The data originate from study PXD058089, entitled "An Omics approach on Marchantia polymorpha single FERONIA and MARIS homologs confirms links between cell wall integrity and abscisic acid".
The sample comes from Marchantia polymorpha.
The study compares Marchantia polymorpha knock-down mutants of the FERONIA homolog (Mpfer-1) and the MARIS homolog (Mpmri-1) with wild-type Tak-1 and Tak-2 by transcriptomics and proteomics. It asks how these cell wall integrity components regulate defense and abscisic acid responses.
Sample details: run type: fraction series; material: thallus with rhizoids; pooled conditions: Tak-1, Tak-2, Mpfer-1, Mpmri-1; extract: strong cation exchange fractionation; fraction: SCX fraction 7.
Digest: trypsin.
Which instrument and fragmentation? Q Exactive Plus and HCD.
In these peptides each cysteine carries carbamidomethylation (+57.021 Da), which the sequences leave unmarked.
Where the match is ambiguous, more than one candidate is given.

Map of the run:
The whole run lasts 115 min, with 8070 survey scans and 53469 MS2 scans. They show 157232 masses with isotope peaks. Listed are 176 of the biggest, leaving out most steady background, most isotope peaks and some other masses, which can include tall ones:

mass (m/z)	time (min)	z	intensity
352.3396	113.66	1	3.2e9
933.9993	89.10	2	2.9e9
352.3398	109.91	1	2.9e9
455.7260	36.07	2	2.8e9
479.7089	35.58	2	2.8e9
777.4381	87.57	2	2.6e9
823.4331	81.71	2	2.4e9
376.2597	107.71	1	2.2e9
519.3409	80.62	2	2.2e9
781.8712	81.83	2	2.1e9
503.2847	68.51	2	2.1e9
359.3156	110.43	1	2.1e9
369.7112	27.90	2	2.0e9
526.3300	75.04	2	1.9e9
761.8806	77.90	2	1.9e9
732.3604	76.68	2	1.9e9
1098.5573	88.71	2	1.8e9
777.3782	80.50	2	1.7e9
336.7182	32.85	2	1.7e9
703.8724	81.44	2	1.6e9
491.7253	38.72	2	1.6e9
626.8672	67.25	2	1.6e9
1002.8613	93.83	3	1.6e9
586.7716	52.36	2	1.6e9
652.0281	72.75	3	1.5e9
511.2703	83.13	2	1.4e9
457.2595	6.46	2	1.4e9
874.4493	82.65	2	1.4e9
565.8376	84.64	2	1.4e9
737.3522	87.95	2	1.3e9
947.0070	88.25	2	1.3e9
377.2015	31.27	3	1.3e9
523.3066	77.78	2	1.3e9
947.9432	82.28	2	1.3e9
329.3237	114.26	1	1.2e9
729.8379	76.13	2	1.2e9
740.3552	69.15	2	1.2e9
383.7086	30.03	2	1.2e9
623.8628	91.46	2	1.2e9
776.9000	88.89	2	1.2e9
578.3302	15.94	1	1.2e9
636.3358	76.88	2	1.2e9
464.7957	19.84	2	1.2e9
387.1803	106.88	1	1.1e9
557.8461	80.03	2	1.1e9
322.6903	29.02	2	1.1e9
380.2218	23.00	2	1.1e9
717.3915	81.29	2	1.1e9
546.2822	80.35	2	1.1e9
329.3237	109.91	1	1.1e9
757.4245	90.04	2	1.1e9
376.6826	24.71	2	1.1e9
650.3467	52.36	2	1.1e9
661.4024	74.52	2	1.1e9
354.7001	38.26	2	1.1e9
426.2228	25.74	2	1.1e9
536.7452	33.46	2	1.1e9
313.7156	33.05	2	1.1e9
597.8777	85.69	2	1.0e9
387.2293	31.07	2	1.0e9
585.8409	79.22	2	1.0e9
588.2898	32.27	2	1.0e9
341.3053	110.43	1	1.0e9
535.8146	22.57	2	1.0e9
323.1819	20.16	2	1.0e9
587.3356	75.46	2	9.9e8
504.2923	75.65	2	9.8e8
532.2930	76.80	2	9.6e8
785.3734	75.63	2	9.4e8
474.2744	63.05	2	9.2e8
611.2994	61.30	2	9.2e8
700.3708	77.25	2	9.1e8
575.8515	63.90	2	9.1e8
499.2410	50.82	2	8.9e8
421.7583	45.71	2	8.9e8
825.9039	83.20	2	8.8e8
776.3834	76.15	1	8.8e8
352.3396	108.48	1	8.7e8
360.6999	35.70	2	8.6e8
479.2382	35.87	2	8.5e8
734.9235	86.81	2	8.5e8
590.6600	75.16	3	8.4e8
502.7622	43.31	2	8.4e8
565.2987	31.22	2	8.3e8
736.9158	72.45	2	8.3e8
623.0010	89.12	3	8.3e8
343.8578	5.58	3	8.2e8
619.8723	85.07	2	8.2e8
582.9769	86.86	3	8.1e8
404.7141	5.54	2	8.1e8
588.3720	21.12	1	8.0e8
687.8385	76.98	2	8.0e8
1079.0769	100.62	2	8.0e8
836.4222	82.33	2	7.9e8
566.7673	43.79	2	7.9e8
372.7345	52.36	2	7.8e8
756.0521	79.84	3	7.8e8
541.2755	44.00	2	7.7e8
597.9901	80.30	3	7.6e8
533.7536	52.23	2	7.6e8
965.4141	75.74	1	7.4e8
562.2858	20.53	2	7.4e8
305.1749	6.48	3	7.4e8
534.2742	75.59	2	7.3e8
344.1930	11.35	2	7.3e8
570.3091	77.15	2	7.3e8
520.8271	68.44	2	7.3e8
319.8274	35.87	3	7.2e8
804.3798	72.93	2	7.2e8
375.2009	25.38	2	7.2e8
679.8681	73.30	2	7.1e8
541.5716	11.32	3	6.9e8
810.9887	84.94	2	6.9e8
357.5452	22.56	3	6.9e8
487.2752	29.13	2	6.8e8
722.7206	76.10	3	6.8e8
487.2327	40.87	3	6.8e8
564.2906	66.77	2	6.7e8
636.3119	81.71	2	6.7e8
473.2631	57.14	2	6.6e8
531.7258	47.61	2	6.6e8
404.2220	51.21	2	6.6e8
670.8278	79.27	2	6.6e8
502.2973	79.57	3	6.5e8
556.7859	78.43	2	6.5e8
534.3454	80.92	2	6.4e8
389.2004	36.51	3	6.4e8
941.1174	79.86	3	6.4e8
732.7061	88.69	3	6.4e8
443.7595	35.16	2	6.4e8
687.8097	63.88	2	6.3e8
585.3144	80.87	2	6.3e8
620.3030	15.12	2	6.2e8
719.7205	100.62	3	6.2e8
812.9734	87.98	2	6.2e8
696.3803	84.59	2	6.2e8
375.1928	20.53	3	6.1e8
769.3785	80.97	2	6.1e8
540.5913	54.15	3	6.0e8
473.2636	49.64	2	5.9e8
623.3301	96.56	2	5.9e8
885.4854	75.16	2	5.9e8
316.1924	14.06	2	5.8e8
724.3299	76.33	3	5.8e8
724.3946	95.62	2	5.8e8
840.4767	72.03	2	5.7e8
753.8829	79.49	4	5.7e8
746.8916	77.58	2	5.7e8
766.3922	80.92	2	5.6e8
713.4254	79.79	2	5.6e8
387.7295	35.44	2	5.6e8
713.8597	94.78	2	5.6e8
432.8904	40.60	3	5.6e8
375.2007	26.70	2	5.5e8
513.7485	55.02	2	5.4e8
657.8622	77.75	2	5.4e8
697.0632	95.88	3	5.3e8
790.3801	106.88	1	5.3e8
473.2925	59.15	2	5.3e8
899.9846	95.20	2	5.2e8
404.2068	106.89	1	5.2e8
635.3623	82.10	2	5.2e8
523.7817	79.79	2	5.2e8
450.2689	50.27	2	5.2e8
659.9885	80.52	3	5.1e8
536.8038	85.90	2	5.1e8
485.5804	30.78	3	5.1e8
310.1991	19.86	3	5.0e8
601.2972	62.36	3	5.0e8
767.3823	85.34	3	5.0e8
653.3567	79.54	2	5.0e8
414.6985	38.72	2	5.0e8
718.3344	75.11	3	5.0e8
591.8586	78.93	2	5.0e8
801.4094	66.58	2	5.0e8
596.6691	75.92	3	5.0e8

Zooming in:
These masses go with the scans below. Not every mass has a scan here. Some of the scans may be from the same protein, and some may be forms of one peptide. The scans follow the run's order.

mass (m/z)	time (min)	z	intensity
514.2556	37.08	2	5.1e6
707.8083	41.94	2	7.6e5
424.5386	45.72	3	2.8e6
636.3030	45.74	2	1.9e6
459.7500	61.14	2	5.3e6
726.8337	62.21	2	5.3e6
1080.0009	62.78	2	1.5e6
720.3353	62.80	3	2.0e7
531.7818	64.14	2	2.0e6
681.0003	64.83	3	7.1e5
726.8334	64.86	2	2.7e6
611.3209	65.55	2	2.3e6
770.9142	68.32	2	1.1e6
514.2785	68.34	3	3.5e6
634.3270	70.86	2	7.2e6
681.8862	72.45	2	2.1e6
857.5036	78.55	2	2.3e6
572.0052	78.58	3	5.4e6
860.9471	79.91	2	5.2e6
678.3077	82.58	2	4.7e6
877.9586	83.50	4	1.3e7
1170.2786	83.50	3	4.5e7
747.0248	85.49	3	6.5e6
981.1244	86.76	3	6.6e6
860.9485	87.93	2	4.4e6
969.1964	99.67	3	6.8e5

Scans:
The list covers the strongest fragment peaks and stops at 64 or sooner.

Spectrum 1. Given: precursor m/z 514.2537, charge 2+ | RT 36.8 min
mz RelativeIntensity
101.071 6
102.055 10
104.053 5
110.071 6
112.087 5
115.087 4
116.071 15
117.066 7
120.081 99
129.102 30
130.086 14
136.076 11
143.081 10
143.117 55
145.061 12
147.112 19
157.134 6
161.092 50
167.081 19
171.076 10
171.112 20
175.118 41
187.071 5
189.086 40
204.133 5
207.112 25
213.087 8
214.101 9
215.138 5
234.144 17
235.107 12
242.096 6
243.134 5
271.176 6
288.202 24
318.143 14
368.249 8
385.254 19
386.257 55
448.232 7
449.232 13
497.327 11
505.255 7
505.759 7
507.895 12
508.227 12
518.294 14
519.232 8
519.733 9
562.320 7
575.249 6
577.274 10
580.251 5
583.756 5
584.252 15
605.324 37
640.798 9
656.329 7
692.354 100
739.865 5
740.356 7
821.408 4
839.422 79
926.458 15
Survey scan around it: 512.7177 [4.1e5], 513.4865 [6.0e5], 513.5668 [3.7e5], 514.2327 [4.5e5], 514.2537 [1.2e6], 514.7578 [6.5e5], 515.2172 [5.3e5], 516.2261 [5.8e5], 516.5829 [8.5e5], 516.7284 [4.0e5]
Match: TSFSSTEIR, 0.90
Source protein: Ig-like domain-containing protein (MARPO_0023s0068, A0A2R6XCJ3)
Marked peaks:
ion	m/z
y1	175.118
y2	288.202
y4	518.294
y5	605.324
y6	692.354
y7	839.422
y8	926.458
b2	189.086
y2-NH3	271.176
y7-H2O	821.408
b2-H2O	171.076
b3-H2O	318.143
a2	161.092
SF-CO internal	207.112
EI-CO internal	215.138
SF internal	235.107
EI internal	243.134
imm E	102.055
imm R-NH3	112.087
imm F	120.081

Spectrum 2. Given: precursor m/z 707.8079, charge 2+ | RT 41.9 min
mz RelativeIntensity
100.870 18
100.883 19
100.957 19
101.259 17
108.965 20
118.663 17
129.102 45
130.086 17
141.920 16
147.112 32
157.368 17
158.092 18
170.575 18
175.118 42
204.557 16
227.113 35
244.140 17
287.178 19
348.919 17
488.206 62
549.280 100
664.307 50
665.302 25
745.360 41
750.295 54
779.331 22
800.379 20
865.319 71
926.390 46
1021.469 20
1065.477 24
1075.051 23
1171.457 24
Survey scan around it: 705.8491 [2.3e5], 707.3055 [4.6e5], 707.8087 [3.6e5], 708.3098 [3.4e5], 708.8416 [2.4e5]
Match: SREDFDDLCTR as its M+1 isotope, 0.99
Source protein: Cysteine protease (AXG93_2423s1350, A0A176VRQ9)
Marked peaks:
ion	m/z
y1	175.118
y4	549.280
y5	664.307
y6	779.331
y7	926.390
b2	244.140
b4	488.206
b6	750.295
b7	865.319
y1-NH3	158.092
b2-NH3	227.113

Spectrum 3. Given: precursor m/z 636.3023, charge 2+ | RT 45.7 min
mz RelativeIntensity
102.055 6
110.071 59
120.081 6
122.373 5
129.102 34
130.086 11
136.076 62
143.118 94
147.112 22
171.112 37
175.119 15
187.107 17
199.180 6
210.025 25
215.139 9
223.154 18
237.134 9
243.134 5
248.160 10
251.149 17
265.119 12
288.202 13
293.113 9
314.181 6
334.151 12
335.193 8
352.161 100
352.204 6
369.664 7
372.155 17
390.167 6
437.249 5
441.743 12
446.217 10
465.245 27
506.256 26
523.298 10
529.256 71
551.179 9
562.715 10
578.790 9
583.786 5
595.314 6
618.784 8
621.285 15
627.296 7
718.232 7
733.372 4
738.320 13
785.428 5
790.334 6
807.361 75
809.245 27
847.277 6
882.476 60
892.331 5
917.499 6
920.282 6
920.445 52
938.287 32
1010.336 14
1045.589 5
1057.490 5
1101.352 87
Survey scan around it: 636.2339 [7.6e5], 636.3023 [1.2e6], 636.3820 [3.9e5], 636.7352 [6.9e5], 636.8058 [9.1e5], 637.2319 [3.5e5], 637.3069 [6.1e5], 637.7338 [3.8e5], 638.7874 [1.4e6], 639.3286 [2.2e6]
Match: DVHIWDGNSTK, 0.99
Source protein: Bifunctional dihydrofolate reductase-thymidylate synthase (AXG93_1502s1140, A0A176WDM7)
Marked peaks:
ion	m/z
y1	147.112
y2	248.160
y3	335.193
y5	506.256
y6	621.285
y7	807.361
y8	920.445
y9++	529.256
y10++	578.790
b3	352.161
b4	465.245
y1-H2O	129.102
y1-NH3	130.086
y7-NH3	790.334
b3-H2O	334.151
a2	187.107
a4	437.249
precursor-H2O++	627.296
HI-CO internal	223.154
VH internal	237.134
HI internal	251.149
imm H	110.071

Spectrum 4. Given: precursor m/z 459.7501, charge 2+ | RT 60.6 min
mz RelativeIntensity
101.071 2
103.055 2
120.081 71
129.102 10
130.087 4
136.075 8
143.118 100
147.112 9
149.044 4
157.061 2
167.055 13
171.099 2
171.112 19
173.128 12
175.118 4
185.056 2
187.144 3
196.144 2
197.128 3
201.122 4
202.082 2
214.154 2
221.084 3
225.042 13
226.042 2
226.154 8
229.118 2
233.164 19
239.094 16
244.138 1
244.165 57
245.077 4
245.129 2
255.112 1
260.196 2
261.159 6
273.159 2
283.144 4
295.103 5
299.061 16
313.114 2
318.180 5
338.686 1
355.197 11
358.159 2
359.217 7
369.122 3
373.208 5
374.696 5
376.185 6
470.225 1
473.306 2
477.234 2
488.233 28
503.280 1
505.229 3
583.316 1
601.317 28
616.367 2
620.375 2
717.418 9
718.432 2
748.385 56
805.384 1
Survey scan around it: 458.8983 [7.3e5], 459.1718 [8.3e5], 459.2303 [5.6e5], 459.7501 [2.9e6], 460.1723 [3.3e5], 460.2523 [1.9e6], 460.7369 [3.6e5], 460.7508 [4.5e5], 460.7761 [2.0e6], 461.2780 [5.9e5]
Match: GIFLDEPK, 0.99
Source protein: NADH-ubiquinone oxidoreductase 21kDa subunit N-terminal domain-containing protein (MARPO_0008s0024, A0A2R6XMI3)
Marked peaks:
ion	m/z
y1	147.112
y2	244.165
y3	373.208
y4	488.233
y5	601.317
y6	748.385
y6++	374.696
b2	171.112
b3	318.180
y1-H2O	129.102
y1-NH3	130.087
y2-H2O	226.154
y3-H2O	355.197
y4-H2O	470.225
a2	143.118
LD-CO internal	201.122
LD internal	229.118
IF-CO internal	233.164
DE internal	245.077
IF internal	261.159
LDE internal	358.159
FLD internal	376.185
FLDE internal	505.229
imm F	120.081

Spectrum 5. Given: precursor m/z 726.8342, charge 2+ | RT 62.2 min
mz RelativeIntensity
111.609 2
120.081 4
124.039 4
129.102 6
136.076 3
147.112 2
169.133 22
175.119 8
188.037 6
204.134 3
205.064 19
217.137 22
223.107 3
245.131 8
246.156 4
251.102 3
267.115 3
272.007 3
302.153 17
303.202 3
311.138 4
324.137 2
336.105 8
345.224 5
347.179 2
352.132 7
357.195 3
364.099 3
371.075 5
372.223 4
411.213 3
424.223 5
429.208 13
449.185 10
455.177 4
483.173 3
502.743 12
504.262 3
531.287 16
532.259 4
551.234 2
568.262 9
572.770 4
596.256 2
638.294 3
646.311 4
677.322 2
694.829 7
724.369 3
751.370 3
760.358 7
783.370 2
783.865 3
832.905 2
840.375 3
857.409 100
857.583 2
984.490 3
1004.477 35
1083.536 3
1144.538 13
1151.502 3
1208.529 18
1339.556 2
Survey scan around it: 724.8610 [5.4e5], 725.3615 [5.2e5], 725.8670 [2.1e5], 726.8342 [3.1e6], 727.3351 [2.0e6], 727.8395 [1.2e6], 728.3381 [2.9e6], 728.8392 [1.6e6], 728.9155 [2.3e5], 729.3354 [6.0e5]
Match: LMGM[Oxidation]FPNDGEVAR, 0.99
Source protein: NADH-ubiquinone oxidoreductase 21kDa subunit N-terminal domain-containing protein (MARPO_0008s0024, A0A2R6XMI3)
Marked peaks:
ion	m/z
y1	175.119
y2	246.156
y3	345.224
y5	531.287
y6	646.311
y7	760.358
y8	857.409
y8++	429.208
y9	1004.477
y9++	502.743
y10	1151.502
y11	1208.529
b2	245.131
b3	302.153
b4	449.185
b5	596.256
y8-NH3	840.375
y11-CH4SO	1144.538
b5-CH4SO	532.259
a2	217.137
a5	568.262
precursor-CH4SO++	694.829
GM[Oxidation] internal	205.064
MGM[Oxidation] internal	336.105
GM[Oxidation]F internal	352.132
MGM[Oxidation]F internal	483.173
imm F	120.081

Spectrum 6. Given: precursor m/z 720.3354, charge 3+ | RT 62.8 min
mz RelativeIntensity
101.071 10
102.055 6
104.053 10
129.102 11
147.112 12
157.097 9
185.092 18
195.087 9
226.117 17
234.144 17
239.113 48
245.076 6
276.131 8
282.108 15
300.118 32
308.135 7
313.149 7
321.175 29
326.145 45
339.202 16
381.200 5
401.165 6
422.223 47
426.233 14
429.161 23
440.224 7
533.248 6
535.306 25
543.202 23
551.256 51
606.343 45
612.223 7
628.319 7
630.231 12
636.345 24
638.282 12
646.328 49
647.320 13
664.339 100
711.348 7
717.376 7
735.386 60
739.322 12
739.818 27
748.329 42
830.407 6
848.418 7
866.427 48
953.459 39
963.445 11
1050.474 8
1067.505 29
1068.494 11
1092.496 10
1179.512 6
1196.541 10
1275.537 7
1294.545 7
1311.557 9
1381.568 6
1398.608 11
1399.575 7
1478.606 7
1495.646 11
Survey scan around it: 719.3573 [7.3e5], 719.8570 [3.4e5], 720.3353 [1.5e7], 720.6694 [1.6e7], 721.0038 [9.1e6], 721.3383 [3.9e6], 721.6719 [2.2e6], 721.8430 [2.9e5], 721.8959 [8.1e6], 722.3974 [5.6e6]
Match: THSPQLPSDENSMEALTSSK, 0.99
Source protein: Ig-like domain-containing protein (MARPO_0023s0068, A0A2R6XCJ3)
Marked peaks:
ion	m/z
y1	147.112
y2	234.144
y3	321.175
y4	422.223
y5	535.306
y6	606.343
y7	735.386
y8	866.427
y9	953.459
y10	1067.505
y11	1196.541
y12	1311.557
y13	1398.608
y14	1495.646
y14++	748.329
b2	239.113
b3	326.145
b5	551.256
b5++	276.131
b6	664.339
b7++	381.200
b8	848.418
b9	963.445
b10	1092.496
y1-H2O	129.102
y7-H2O	717.376
y10-NH3	1050.474
y11-NH3	1179.512
y12-NH3	1294.545
y13-NH3	1381.568
y14-H2O++	739.322
y14-NH3++	739.818
b3-H2O	308.135
b5-H2O	533.248
b6-H2O	646.328
b8-H2O	830.407
b12-H2O++	638.282
a6	636.345
SP-CO internal	157.097
SP internal	185.092
PQ internal	226.117
DE internal	245.076
PSD-H2O internal	282.108
PSD internal	300.118
SPQ internal	313.149
PQL internal	339.202
SPQL internal	426.233
PSDE internal	429.161
PSDEN internal	543.202
PSDENS internal	630.231
imm Q	101.071
imm E	102.055
imm M	104.053

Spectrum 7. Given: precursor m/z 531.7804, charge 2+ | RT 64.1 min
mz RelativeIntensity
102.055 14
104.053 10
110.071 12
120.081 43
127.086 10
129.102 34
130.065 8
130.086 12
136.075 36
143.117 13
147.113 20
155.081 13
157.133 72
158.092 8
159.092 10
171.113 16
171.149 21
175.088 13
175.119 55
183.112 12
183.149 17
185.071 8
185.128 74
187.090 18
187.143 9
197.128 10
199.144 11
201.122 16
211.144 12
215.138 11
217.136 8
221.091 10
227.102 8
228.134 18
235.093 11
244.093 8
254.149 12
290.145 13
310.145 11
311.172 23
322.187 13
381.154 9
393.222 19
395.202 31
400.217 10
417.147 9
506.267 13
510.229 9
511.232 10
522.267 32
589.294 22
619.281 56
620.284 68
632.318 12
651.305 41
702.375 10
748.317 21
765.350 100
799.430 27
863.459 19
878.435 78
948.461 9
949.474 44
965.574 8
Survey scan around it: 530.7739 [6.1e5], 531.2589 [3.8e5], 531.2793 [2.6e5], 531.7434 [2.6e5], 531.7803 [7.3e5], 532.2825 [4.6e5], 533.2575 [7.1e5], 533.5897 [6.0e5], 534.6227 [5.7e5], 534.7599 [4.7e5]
Match: LALNEEAFR, 0.99
Source protein: Uncharacterized protein (AXG93_977s1220, A0A176WEH4)
Marked peaks:
ion	m/z
y1	175.119
y2	322.187
y3	393.222
y4	522.267
y5	651.305
y6	765.350
y7	878.435
y8	949.474
b2	185.128
y1-NH3	158.092
a2	157.133
LN internal	228.134
NE internal	244.093
imm E	102.055
imm F	120.081

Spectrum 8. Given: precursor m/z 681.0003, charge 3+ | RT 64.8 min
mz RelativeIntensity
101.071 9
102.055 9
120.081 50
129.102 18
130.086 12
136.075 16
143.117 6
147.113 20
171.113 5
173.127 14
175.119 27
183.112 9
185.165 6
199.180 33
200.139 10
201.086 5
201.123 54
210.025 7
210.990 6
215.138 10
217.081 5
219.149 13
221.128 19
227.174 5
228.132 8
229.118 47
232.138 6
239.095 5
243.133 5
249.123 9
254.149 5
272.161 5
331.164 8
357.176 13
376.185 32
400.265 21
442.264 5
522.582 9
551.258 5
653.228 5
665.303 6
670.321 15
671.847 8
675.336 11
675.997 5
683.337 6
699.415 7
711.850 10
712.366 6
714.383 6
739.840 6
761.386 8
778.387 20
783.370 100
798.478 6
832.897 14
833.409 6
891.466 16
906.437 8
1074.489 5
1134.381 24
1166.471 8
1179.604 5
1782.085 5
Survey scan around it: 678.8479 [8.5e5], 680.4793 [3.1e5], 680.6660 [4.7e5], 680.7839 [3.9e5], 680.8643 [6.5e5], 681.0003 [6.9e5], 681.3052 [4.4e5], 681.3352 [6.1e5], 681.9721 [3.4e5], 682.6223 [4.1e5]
Match: DLFVPECHEDVEAVPKR as its M+1 isotope, 0.99
Source protein: Ig-like domain-containing protein (MARPO_0023s0068, A0A2R6XCJ3)
Marked peaks:
ion	m/z
y1	175.119
y3	400.265
y6	699.415
y7	798.478
y10	1179.604
y11++	670.321
y13++	783.370
y14++	832.897
y15++	906.437
b2	229.118
b3	376.185
b6-H2O	683.337
a2	201.123
AV-CO internal	143.117
AV internal	171.113
EA internal	201.086
PECHE internal	653.228
imm E	102.055
imm F	120.081

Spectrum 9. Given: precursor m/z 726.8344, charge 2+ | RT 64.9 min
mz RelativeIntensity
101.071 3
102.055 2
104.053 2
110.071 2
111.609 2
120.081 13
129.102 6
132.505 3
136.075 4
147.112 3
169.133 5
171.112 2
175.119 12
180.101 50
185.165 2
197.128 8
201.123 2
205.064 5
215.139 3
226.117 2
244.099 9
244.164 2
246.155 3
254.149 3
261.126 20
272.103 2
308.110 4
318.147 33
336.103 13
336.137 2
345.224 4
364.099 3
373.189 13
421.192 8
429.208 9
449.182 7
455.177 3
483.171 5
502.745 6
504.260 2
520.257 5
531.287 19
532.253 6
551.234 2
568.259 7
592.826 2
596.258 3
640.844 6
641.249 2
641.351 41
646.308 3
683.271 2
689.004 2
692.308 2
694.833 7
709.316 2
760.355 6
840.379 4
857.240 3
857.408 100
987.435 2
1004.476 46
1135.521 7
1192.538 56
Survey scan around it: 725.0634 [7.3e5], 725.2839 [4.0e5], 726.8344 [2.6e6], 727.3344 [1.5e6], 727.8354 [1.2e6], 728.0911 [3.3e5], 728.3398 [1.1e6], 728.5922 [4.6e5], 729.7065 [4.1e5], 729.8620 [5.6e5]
The same precursor as scan 5, but 3 min later. A modification may sit on another residue here, which would move the fragments between the two sites. Recurring here: scan 5's y3, y5, y6, y7, y8, y8++, y9 and y9++.
Match: LM[Oxidation]GMFPNDGEVAR, 0.99
Source protein: NADH-ubiquinone oxidoreductase 21kDa subunit N-terminal domain-containing protein (MARPO_0008s0024, A0A2R6XMI3)
Marked peaks:
ion	m/z
y1	175.119
y2	246.155
y3	345.224
y5	531.287
y6	646.308
y7	760.355
y8	857.408
y8++	429.208
y9	1004.476
y9++	502.745
y10	1135.521
y10++	568.259
y11	1192.538
b2	261.126
b3	318.147
b4	449.182
b5	596.258
y8-NH3	840.379
b2-CH4SO	197.128
b3-CH4SO	254.149
b5-CH4SO	532.253
a4	421.192
precursor-CH4SO++	694.833
VA internal	171.112
M[Oxidation]G internal	205.064
M[Oxidation]GM internal	336.103
GMF internal	336.137
M[Oxidation]GMF internal	483.171
imm E	102.055
imm M	104.053
imm F	120.081

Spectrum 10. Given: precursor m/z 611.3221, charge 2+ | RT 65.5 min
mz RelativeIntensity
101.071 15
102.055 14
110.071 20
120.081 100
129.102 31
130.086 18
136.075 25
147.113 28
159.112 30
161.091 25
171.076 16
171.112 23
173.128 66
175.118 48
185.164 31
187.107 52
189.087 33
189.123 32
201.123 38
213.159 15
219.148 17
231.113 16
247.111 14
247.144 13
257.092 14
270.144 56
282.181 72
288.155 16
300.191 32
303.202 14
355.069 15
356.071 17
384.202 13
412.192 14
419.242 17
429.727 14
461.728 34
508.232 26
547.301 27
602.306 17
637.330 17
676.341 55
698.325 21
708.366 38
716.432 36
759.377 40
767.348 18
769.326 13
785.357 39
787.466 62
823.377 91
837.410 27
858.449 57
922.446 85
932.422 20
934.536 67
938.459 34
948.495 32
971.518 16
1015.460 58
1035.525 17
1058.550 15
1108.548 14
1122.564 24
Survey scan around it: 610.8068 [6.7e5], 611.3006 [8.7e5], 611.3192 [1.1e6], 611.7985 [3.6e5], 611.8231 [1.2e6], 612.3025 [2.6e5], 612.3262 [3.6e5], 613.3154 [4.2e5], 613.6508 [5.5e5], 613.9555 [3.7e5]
Match: VSIVM[Oxidation]EQMLR, 0.98
Source protein: Aldehyde dehydrogenase domain-containing protein (Mp_6g07270, A0AAF6BPG2)
Marked peaks:
ion	m/z
y1	175.118
y3	419.242
y4	547.301
y5	676.341
y6	823.377
y6++	412.192
y7	922.446
y7++	461.728
y8	1035.525
y9	1122.564
b2	187.107
b3	300.191
y6-CH4SO	759.377
y7-CH4SO	858.449
y7-CH4SO++	429.727
b3-H2O	282.181
a2	159.112
imm Q	101.071
imm E	102.055
Probably mixed in: FVHGAADSFTVA/2 at m/z 611.30, with y2 189.123, b2 247.144, b3 384.202, b7 698.325, b8 785.357, b9 932.422

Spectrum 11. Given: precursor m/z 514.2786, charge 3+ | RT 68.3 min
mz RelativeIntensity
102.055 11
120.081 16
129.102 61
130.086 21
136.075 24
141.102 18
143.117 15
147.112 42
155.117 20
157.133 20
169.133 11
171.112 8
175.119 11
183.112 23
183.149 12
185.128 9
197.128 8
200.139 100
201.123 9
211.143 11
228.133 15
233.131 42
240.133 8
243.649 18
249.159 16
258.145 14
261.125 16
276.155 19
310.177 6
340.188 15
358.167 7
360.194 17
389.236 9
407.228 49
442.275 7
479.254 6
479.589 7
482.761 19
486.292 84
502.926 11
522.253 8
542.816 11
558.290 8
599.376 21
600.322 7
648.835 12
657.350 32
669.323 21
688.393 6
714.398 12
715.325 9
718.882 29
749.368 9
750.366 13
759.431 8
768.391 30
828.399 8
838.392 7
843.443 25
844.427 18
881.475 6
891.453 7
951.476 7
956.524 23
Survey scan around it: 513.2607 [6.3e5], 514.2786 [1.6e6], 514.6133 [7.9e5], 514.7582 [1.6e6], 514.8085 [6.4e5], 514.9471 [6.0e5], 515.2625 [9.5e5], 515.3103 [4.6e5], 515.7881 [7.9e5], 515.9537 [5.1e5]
Match: NINDKLEDIPLEK, 0.99
Source protein: Uncharacterized protein (AXG93_977s1220, A0A176WEH4)
Marked peaks:
ion	m/z
y1	147.112
y2	276.155
y3	389.236
y4	486.292
y4++	243.649
y5	599.376
y6	714.398
y7	843.443
y8	956.524
y9++	542.816
y10++	600.322
y11++	657.350
b2	228.133
y1-H2O	129.102
y1-NH3	130.086
y2-H2O	258.145
y11-NH3++	648.835
a2	200.139
PLE internal	340.188
imm E	102.055

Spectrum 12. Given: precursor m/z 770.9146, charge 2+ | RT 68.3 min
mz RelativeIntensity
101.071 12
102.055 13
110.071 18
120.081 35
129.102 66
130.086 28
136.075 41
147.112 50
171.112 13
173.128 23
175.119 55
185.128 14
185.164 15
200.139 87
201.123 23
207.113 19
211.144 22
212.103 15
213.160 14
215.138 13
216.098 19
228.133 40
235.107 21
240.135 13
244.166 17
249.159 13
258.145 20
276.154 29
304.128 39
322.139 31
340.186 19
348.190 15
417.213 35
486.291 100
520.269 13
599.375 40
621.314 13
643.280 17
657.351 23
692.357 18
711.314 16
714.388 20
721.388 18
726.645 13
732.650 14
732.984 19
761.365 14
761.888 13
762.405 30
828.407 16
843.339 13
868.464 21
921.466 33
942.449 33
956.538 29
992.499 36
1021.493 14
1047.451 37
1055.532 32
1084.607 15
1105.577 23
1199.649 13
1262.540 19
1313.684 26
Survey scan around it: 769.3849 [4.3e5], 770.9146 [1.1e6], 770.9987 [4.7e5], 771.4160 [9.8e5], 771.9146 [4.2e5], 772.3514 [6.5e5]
The same neutral mass as scan 11, in a different charge state and at about the same time. Shared peaks include that scan's b2, y1, y2, y4, y5, y8 and y11++.
Match: NINDKLEDIPLEK, 0.99
Source protein: Uncharacterized protein (AXG93_977s1220, A0A176WEH4)
Marked peaks:
ion	m/z
y1	147.112
y2	276.154
y4	486.291
y5	599.375
y8	956.538
y10	1199.649
y11	1313.684
y11++	657.351
b2	228.133
b8	942.449
b9	1055.532
y1-H2O	129.102
y1-NH3	130.086
y2-H2O	258.145
a2	200.139
precursor-NH3++	762.405
PLE internal	340.186
imm E	102.055

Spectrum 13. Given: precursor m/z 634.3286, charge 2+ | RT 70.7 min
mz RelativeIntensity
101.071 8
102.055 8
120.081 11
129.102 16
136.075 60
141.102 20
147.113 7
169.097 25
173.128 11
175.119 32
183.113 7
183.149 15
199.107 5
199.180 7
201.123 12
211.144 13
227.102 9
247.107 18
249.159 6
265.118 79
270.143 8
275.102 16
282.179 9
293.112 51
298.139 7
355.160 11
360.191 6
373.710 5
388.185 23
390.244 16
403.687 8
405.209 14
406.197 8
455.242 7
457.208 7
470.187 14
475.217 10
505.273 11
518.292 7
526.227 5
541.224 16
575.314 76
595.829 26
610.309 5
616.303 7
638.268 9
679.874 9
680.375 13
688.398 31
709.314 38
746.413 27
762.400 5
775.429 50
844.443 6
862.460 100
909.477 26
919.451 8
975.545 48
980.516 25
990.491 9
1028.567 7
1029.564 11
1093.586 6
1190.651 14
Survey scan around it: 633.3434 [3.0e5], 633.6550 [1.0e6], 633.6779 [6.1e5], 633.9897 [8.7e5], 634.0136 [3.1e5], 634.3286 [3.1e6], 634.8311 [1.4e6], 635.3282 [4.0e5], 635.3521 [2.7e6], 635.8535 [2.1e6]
Match: EYLSSIGLTER, 0.99
Source protein: Bifunctional dihydrofolate reductase-thymidylate synthase (AXG93_1502s1140, A0A176WDM7)
Marked peaks:
ion	m/z
y1	175.119
y3	405.209
y4	518.292
y5	575.314
y6	688.398
y7	775.429
y8	862.460
y9	975.545
b2	293.112
b3	406.197
y8-H2O	844.443
b2-H2O	275.102
b3-H2O	388.185
b4-H2O	475.217
a1	102.055
a2	265.118
LS-CO internal	173.128
LS-H2O internal	183.113
LS internal	201.123
imm Y	136.075
Probably mixed in: APEQDPAPLAYLQDSKR/3 at m/z 633.66, with b2 169.097, b3 298.139, y3 390.244, y4 505.273, b5 541.224, b7 709.314, y6 746.413, y7 909.477, b9 919.451, y8 980.516, b10 990.491, y10 1190.651

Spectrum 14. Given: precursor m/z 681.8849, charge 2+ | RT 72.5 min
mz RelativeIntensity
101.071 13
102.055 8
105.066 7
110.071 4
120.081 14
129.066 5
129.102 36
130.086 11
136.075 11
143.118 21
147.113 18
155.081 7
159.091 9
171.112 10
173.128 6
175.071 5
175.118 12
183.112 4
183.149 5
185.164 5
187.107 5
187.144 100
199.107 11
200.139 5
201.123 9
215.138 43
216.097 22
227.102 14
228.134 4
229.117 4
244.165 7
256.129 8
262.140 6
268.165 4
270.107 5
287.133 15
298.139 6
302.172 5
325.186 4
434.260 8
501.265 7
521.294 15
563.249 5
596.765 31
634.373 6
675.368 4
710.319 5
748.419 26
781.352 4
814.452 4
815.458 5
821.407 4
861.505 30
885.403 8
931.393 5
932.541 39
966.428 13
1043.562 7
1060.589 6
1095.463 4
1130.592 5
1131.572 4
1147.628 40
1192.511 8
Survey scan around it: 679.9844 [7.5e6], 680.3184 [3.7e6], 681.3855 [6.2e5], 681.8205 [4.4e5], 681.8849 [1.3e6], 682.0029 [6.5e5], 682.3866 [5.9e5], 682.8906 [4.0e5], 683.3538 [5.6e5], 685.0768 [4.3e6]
Match: TLSQAINLSSSIK as its M+1 isotope, 0.99
Source protein: Uncharacterized protein (AXG93_977s1220, A0A176WEH4)
Marked peaks:
ion	m/z
y1	147.113
y4	434.260
y5	521.294
y6	634.373
y7	748.419
y8	861.505
y9	932.541
y10	1060.589
y11	1147.628
b2	215.138
b3	302.172
b5	501.265
y1-H2O	129.102
y1-NH3	130.086
y10-NH3	1043.562
y11-NH3	1130.592
a2	187.144
LS-CO internal	173.128
SS internal	175.071
LS-H2O internal	183.112
IN-CO internal	200.139
LS internal	201.123
SQ internal	216.097
IN internal	228.134
SQA internal	287.133
imm Q	101.071

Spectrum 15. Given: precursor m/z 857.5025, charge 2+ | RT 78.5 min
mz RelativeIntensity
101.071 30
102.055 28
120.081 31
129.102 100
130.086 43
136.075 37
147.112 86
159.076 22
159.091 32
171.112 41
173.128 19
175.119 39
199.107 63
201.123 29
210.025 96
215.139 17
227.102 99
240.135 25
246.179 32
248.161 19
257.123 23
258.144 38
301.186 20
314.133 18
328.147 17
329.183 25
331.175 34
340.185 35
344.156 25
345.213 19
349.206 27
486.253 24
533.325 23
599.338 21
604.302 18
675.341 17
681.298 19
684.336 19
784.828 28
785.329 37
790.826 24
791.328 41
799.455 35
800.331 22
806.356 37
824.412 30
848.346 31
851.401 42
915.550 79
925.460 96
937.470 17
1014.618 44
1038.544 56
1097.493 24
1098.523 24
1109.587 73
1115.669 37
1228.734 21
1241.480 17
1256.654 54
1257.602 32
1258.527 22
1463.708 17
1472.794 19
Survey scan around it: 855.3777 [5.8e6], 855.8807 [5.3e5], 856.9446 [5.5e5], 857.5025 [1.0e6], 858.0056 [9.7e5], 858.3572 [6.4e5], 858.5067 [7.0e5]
Match: KLEDLTVGPVLTVTTK, 0.98
Source protein: Aldehyde dehydrogenase domain-containing protein (Mp_6g07270, A0AAF6BPG2)
Marked peaks:
ion	m/z
y1	147.112
y2	248.161
y3	349.206
y9	915.550
y10	1014.618
y11	1115.669
y12	1228.734
b4	486.253
b5	599.338
b7	799.455
y1-H2O	129.102
y1-NH3	130.086
TVG-H2O internal	240.135
TVG internal	258.144
imm E	102.055

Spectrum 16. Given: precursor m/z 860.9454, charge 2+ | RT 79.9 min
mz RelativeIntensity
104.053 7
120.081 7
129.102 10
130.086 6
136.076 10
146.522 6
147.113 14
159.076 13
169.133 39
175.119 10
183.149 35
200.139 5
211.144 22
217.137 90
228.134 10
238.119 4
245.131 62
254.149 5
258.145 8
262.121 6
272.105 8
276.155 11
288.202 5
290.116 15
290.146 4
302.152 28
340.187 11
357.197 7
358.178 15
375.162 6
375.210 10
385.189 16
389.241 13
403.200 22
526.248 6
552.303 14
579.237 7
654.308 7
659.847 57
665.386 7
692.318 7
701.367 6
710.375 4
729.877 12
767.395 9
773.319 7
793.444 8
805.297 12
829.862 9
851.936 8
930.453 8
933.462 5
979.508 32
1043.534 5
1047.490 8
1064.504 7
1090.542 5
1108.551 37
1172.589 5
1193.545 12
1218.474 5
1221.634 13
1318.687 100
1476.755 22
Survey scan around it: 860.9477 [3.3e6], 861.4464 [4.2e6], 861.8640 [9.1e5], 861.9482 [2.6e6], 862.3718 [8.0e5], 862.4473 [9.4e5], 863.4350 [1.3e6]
Match: IMGTPIEGEQLYLEK, 0.99
Source protein: Ig-like domain-containing protein (MARPO_0023s0068, A0A2R6XCJ3)
Marked peaks:
ion	m/z
y1	147.113
y2	276.155
y3	389.241
y4	552.303
y5	665.386
y6	793.444
y8	979.508
y9	1108.551
y10	1221.634
y11	1318.687
y11++	659.847
y12++	710.375
y13	1476.755
b2	245.131
b3	302.152
b4	403.200
y1-H2O	129.102
y1-NH3	130.086
y2-H2O	258.145
y9-H2O	1090.542
y12-H2O++	701.367
y13-H2O++	729.877
b4-H2O	385.189
a2	217.137
precursor-H2O++	851.936
GT internal	159.076
PI-CO internal	183.149
PI internal	211.144
MGT-H2O internal	272.105
MGT internal	290.116
PIE internal	340.187
PIEGE internal	526.248
PIEGEQ internal	654.308
imm M	104.053
imm Y	136.076
Probably mixed in: LNSTLEMQILSSDDR/2 at m/z 861.42, with y1 175.119, b2 228.134, y2 290.146, y5 579.237, y6 692.318, y8 933.462, y9 1064.504, y10 1193.545

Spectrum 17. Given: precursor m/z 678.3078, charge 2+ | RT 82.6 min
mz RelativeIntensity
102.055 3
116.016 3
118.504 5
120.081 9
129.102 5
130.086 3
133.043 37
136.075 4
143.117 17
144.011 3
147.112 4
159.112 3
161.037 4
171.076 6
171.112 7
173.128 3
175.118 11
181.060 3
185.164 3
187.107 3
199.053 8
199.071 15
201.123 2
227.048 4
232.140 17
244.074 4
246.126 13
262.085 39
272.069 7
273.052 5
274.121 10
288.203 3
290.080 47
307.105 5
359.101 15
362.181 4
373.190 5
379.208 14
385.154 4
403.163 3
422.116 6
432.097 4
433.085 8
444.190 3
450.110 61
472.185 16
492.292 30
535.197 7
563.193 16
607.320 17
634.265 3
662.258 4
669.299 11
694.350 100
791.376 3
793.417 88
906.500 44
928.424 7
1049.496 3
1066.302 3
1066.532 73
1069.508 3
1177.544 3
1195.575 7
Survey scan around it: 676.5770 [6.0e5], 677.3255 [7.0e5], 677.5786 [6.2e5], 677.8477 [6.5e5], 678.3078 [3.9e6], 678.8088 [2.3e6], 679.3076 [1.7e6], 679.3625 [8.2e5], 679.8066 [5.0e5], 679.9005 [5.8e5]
Match: CECLVSDIFGR, 0.99
Source protein: Ig-like domain-containing protein (MARPO_0023s0068, A0A2R6XCJ3)
Marked peaks:
ion	m/z
y1	175.118
y2	232.140
y3	379.208
y4	492.292
y5	607.320
y6	694.350
y7	793.417
y8	906.500
y9	1066.532
y10	1195.575
b2	290.080
b3	450.110
b4	563.193
b5	662.258
y3-NH3	362.181
y9-NH3	1049.496
b2-H2O	272.069
b3-H2O	432.097
a1	133.043
a2	262.085
a3	422.116
a4	535.197
a5	634.265
precursor-H2O++	669.299
VS-CO internal	159.112
VS internal	187.107
CL-CO internal	246.126
CL internal	274.121
CLV internal	373.190
ECL-H2O internal	385.154
ECL internal	403.163
imm E	102.055
imm F	120.081

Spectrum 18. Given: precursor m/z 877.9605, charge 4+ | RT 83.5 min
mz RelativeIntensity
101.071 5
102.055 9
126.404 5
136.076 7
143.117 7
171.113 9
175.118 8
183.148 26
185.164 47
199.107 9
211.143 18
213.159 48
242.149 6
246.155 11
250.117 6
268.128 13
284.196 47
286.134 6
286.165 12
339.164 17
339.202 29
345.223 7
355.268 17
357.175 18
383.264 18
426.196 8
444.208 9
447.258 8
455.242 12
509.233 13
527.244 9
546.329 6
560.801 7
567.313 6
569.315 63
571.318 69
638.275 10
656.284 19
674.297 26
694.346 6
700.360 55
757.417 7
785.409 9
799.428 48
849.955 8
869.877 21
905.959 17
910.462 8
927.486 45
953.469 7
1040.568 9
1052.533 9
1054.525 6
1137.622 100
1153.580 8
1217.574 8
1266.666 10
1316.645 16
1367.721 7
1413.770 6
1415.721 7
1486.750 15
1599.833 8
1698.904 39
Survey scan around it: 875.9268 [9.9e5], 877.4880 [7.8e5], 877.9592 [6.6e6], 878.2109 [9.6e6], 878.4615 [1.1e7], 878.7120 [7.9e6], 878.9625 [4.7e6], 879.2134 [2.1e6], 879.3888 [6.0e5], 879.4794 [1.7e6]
Match: LVAVYTPIREDGVEGVPTSASTEPIQVEPEVAR, 0.99
Source protein: Ig-like domain-containing protein (MARPO_0023s0068, A0A2R6XCJ3)
Marked peaks:
ion	m/z
y1	175.118
y2	246.155
y3	345.223
y5	571.318
y5++	286.165
y6	700.360
y7	799.428
y8	927.486
y9	1040.568
y10	1137.622
y10++	569.315
y11	1266.666
y12	1367.721
y17++	905.959
b2	213.159
b3	284.196
b4	383.264
b5	546.329
b13	1413.770
b15	1599.833
b16	1698.904
b16++	849.955
y8-NH3	910.462
y8-H2O++	455.242
y10-NH3++	560.801
a2	185.164
a4	355.268
VA-CO internal	143.117
VA internal	171.113
PI-CO internal	183.148
TP internal	199.107
PI internal	211.143
IQ internal	242.149
QVE-H2O internal	339.164
PIQ internal	339.202
QVE internal	357.175
PTSAS internal	444.208
PIQVE internal	567.313
imm Q	101.071
imm E	102.055
imm Y	136.076

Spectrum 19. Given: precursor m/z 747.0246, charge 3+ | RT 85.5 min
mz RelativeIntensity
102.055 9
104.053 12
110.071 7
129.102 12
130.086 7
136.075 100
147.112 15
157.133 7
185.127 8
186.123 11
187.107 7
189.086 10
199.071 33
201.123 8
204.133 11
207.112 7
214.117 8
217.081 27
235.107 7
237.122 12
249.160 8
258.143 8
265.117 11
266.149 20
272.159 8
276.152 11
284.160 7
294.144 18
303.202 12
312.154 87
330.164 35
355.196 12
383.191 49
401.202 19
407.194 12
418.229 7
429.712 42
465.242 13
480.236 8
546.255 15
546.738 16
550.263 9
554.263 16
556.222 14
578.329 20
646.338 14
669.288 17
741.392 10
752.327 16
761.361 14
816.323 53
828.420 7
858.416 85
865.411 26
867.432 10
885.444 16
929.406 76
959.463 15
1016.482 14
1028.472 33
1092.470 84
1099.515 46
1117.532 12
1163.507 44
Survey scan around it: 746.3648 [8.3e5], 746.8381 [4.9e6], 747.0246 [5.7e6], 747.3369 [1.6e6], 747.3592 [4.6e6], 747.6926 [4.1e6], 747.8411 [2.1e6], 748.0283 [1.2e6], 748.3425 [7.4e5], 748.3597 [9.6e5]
Match: DVIHLYSGMTYTPDLDDVGK, 0.99
Source protein: Ig-like domain-containing protein (MARPO_0023s0068, A0A2R6XCJ3)
Marked peaks:
ion	m/z
y1	147.112
y2	204.133
y3	303.202
y4	418.229
y6	646.338
y7	761.361
y8	858.416
y8++	429.712
y9	959.463
y9++	480.236
b4	465.242
b5	578.329
b6	741.392
b7	828.420
b8	885.444
b9	1016.482
b10	1117.532
y1-H2O	129.102
y1-NH3	130.086
y2-H2O	186.123
y4-NH3	401.202
b8-H2O	867.432
b10-H2O	1099.515
b10-H2O++	550.263
a2	187.107
PDLDD internal	556.222
imm M	104.053
imm H	110.071
imm Y	136.075

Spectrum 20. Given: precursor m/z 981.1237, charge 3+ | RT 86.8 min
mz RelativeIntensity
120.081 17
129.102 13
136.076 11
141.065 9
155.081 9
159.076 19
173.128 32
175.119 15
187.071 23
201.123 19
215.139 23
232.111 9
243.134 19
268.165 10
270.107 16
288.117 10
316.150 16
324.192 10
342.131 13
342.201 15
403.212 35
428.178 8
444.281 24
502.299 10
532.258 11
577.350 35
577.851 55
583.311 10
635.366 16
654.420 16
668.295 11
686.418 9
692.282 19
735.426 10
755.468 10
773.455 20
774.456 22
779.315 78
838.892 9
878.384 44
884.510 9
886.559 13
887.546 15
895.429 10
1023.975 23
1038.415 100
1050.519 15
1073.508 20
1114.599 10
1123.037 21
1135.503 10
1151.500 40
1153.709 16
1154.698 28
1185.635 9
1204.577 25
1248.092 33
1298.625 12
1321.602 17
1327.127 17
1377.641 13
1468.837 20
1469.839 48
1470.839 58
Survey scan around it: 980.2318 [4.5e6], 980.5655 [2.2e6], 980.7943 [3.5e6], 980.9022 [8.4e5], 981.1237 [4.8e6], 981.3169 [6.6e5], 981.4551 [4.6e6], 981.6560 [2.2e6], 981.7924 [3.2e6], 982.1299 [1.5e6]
Match: GETGTSYVVRPEDIDGLLCVSCEPMR as its M+1 isotope, 0.99
Source protein: Ig-like domain-containing protein (MARPO_0023s0068, A0A2R6XCJ3)
Marked peaks:
ion	m/z
y1	175.119
y3	403.212
y4	532.258
y5	692.282
y6	779.315
y7	878.384
y8	1038.415
y9	1151.500
y11	1321.602
y17++	1023.975
y18++	1073.508
y19++	1123.037
y20++	1204.577
y21++	1248.092
y22++	1298.625
y23++	1327.127
y24++	1377.641
b2	187.071
b3	288.117
b10	1050.519
b16++	838.892
b17++	895.429
b3-H2O	270.107
b5-H2O	428.178
a2	159.076
PED internal	342.131
imm Y	136.076

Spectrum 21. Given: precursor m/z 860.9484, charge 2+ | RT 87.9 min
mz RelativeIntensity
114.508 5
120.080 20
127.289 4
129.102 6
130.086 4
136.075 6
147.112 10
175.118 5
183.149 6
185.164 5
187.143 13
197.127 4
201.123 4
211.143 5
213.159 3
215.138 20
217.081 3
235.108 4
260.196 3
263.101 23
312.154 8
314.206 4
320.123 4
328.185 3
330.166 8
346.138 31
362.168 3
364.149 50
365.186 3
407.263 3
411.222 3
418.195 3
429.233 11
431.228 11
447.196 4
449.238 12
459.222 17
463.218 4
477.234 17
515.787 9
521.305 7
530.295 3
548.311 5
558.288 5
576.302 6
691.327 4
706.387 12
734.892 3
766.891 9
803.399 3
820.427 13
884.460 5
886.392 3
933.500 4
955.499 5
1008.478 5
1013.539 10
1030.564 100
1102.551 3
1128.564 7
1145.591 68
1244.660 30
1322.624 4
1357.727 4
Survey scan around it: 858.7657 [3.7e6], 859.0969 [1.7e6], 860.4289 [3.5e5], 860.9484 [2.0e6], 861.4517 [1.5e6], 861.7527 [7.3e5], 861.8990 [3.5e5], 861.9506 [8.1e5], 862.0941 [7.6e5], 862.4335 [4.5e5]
Match: FDTLVDPLNGQNFIK, 0.99
Source protein: Aldehyde dehydrogenase domain-containing protein (Mp_6g07270, A0AAF6BPG2)
Marked peaks:
ion	m/z
y1	147.112
y2	260.196
y3	407.263
y4	521.305
y6	706.387
y7	820.427
y9	1030.564
y9++	515.787
y10	1145.591
y11	1244.660
b2	263.101
b3	364.149
b4	477.234
b5	576.302
b6	691.327
y1-H2O	129.102
y1-NH3	130.086
y7-NH3	803.399
y9-NH3	1013.539
y10-NH3	1128.564
b3-H2O	346.138
b4-H2O	459.222
b5-H2O	558.288
a2	235.108
a4	449.238
PL-CO internal	183.149
LV-CO internal	185.164
TL-CO internal	187.143
TL-H2O internal	197.127
PL internal	211.143
LV internal	213.159
TL internal	215.138
DT internal	217.081
VDP internal	312.154
TLV internal	314.206
LVD internal	328.185
DTL internal	330.166
DTLV internal	429.233
GQNF internal	447.196
imm F	120.080

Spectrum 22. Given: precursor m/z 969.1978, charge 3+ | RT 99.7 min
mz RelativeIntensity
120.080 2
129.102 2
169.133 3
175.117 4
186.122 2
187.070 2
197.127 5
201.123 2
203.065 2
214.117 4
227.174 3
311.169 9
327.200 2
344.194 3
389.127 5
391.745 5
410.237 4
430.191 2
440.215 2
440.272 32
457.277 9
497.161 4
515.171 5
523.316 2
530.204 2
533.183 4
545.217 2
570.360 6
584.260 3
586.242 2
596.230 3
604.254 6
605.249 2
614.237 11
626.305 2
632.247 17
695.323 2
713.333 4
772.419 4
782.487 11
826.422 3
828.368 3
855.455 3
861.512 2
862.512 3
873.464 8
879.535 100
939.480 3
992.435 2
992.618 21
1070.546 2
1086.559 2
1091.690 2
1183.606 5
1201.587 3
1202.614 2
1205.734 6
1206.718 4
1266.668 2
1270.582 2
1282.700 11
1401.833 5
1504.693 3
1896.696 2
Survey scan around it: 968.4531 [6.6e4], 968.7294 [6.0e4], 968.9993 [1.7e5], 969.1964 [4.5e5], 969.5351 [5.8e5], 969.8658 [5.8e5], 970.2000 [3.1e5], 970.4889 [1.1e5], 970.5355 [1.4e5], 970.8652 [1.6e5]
Match: SDGESGVPVFLISDTPVNVLPPGLNLLR, 0.90
Source protein: Ig-like domain-containing protein (MARPO_0023s0068, A0A2R6XCJ3)
Marked peaks:
ion	m/z
y1	175.117
y7	782.487
y7++	391.745
y8	879.535
y8++	440.272
y9	992.618
y10	1091.690
y11	1205.734
y13	1401.833
b2	203.065
b4	389.127
b6	533.183
b7	632.247
b9	828.368
b12	1201.587
b15	1504.693
y8-NH3	862.512
b6-H2O	515.171
b7-H2O	614.237
b12-H2O	1183.606
a7	604.254
VP-CO internal	169.133
VN-CO internal	186.122
GE internal	187.070
VP internal	197.127
IS internal	201.123
VN internal	214.117
LI internal	227.174
PVN internal	311.169
NVL internal	327.200
PVF internal	344.194
PVNV internal	410.237
PVFL internal	457.277
PVFLI internal	570.360
imm F	120.080

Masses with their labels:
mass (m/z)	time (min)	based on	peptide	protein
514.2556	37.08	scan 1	TSFSSTEIR	Ig-like domain-containing protein (A0A2R6XCJ3)
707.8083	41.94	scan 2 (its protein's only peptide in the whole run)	SREDFDDLCTR as its M+1 isotope	Cysteine protease (A0A176VRQ9) (rests on one peptide)
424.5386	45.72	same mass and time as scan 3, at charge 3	DVHIWDGNSTK	Bifunctional dihydrofolate reductase-thymidylate synthase (A0A176WDM7)
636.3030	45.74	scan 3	DVHIWDGNSTK	Bifunctional dihydrofolate reductase-thymidylate synthase (A0A176WDM7)
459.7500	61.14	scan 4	GIFLDEPK	NADH-ubiquinone oxidoreductase 21kDa subunit N-terminal domain-containing protein (A0A2R6XMI3)
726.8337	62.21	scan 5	LMGM[Oxidation]FPNDGEVAR	NADH-ubiquinone oxidoreductase 21kDa subunit N-terminal domain-containing protein (A0A2R6XMI3)
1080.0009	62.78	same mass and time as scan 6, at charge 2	THSPQLPSDENSMEALTSSK	Ig-like domain-containing protein (A0A2R6XCJ3)
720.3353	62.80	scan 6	THSPQLPSDENSMEALTSSK	Ig-like domain-containing protein (A0A2R6XCJ3)
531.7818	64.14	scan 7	LALNEEAFR	Uncharacterized protein (A0A176WEH4)
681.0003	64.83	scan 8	DLFVPECHEDVEAVPKR as its M+1 isotope	Ig-like domain-containing protein (A0A2R6XCJ3)
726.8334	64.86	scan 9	LM[Oxidation]GMFPNDGEVAR	NADH-ubiquinone oxidoreductase 21kDa subunit N-terminal domain-containing protein (A0A2R6XMI3)
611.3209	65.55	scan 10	VSIVM[Oxidation]EQMLR	Aldehyde dehydrogenase domain-containing protein (A0AAF6BPG2)
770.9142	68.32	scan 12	NINDKLEDIPLEK	Uncharacterized protein (A0A176WEH4)
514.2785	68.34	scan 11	NINDKLEDIPLEK	Uncharacterized protein (A0A176WEH4)
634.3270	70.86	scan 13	EYLSSIGLTER	Bifunctional dihydrofolate reductase-thymidylate synthase (A0A176WDM7)
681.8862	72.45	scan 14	TLSQAINLSSSIK as its M+1 isotope	Uncharacterized protein (A0A176WEH4)
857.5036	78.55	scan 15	KLEDLTVGPVLTVTTK	Aldehyde dehydrogenase domain-containing protein (A0AAF6BPG2)
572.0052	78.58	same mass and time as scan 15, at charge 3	KLEDLTVGPVLTVTTK	Aldehyde dehydrogenase domain-containing protein (A0AAF6BPG2)
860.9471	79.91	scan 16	IMGTPIEGEQLYLEK	Ig-like domain-containing protein (A0A2R6XCJ3)
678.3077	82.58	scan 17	CECLVSDIFGR	Ig-like domain-containing protein (A0A2R6XCJ3)
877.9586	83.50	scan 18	LVAVYTPIREDGVEGVPTSASTEPIQVEPEVAR	Ig-like domain-containing protein (A0A2R6XCJ3)
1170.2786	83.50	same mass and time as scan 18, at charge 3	LVAVYTPIREDGVEGVPTSASTEPIQVEPEVAR	Ig-like domain-containing protein (A0A2R6XCJ3)
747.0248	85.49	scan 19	DVIHLYSGMTYTPDLDDVGK	Ig-like domain-containing protein (A0A2R6XCJ3)
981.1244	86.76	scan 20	GETGTSYVVRPEDIDGLLCVSCEPMR as its M+1 isotope	Ig-like domain-containing protein (A0A2R6XCJ3)
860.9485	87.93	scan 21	FDTLVDPLNGQNFIK	Aldehyde dehydrogenase domain-containing protein (A0AAF6BPG2)
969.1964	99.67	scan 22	SDGESGVPVFLISDTPVNVLPPGLNLLR	Ig-like domain-containing protein (A0A2R6XCJ3)

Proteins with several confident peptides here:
- Scans 1, 6, 8, 16, 17, 18, 19, 20 and 22: 9 peptides of Ig-like domain-containing protein (MARPO_0023s0068, A0A2R6XCJ3). These scans cover residues 1004-1023, 1048-1075, 1174-1188, 1216-1241, 1360-1376, 1405-1424, 1631-1641, 1725-1757 and 1813-1821 of its 1885 residues.
- Scans 3 and 13: 2 peptides of Bifunctional dihydrofolate reductase-thymidylate synthase (AXG93_1502s1140, A0A176WDM7). These scans cover residues 331-352 of its 539 residues.
- Scans 4, 5 and 9: 2 peptides of NADH-ubiquinone oxidoreductase 21kDa subunit N-terminal domain-containing protein (MARPO_0008s0024, A0A2R6XMI3). These scans cover residues 2-9 and 82-94 of its 97 residues.
- Scans 7, 11, 12 and 14: 3 peptides of Uncharacterized protein (AXG93_977s1220, A0A176WEH4). These scans cover residues 211-223, 451-459 and 779-791 of its 1049 residues.
- Scans 10, 15 and 21: 3 peptides of Aldehyde dehydrogenase domain-containing protein (Mp_6g07270, A0AAF6BPG2). These scans cover residues 57-71, 225-234 and 355-370 of its 545 residues.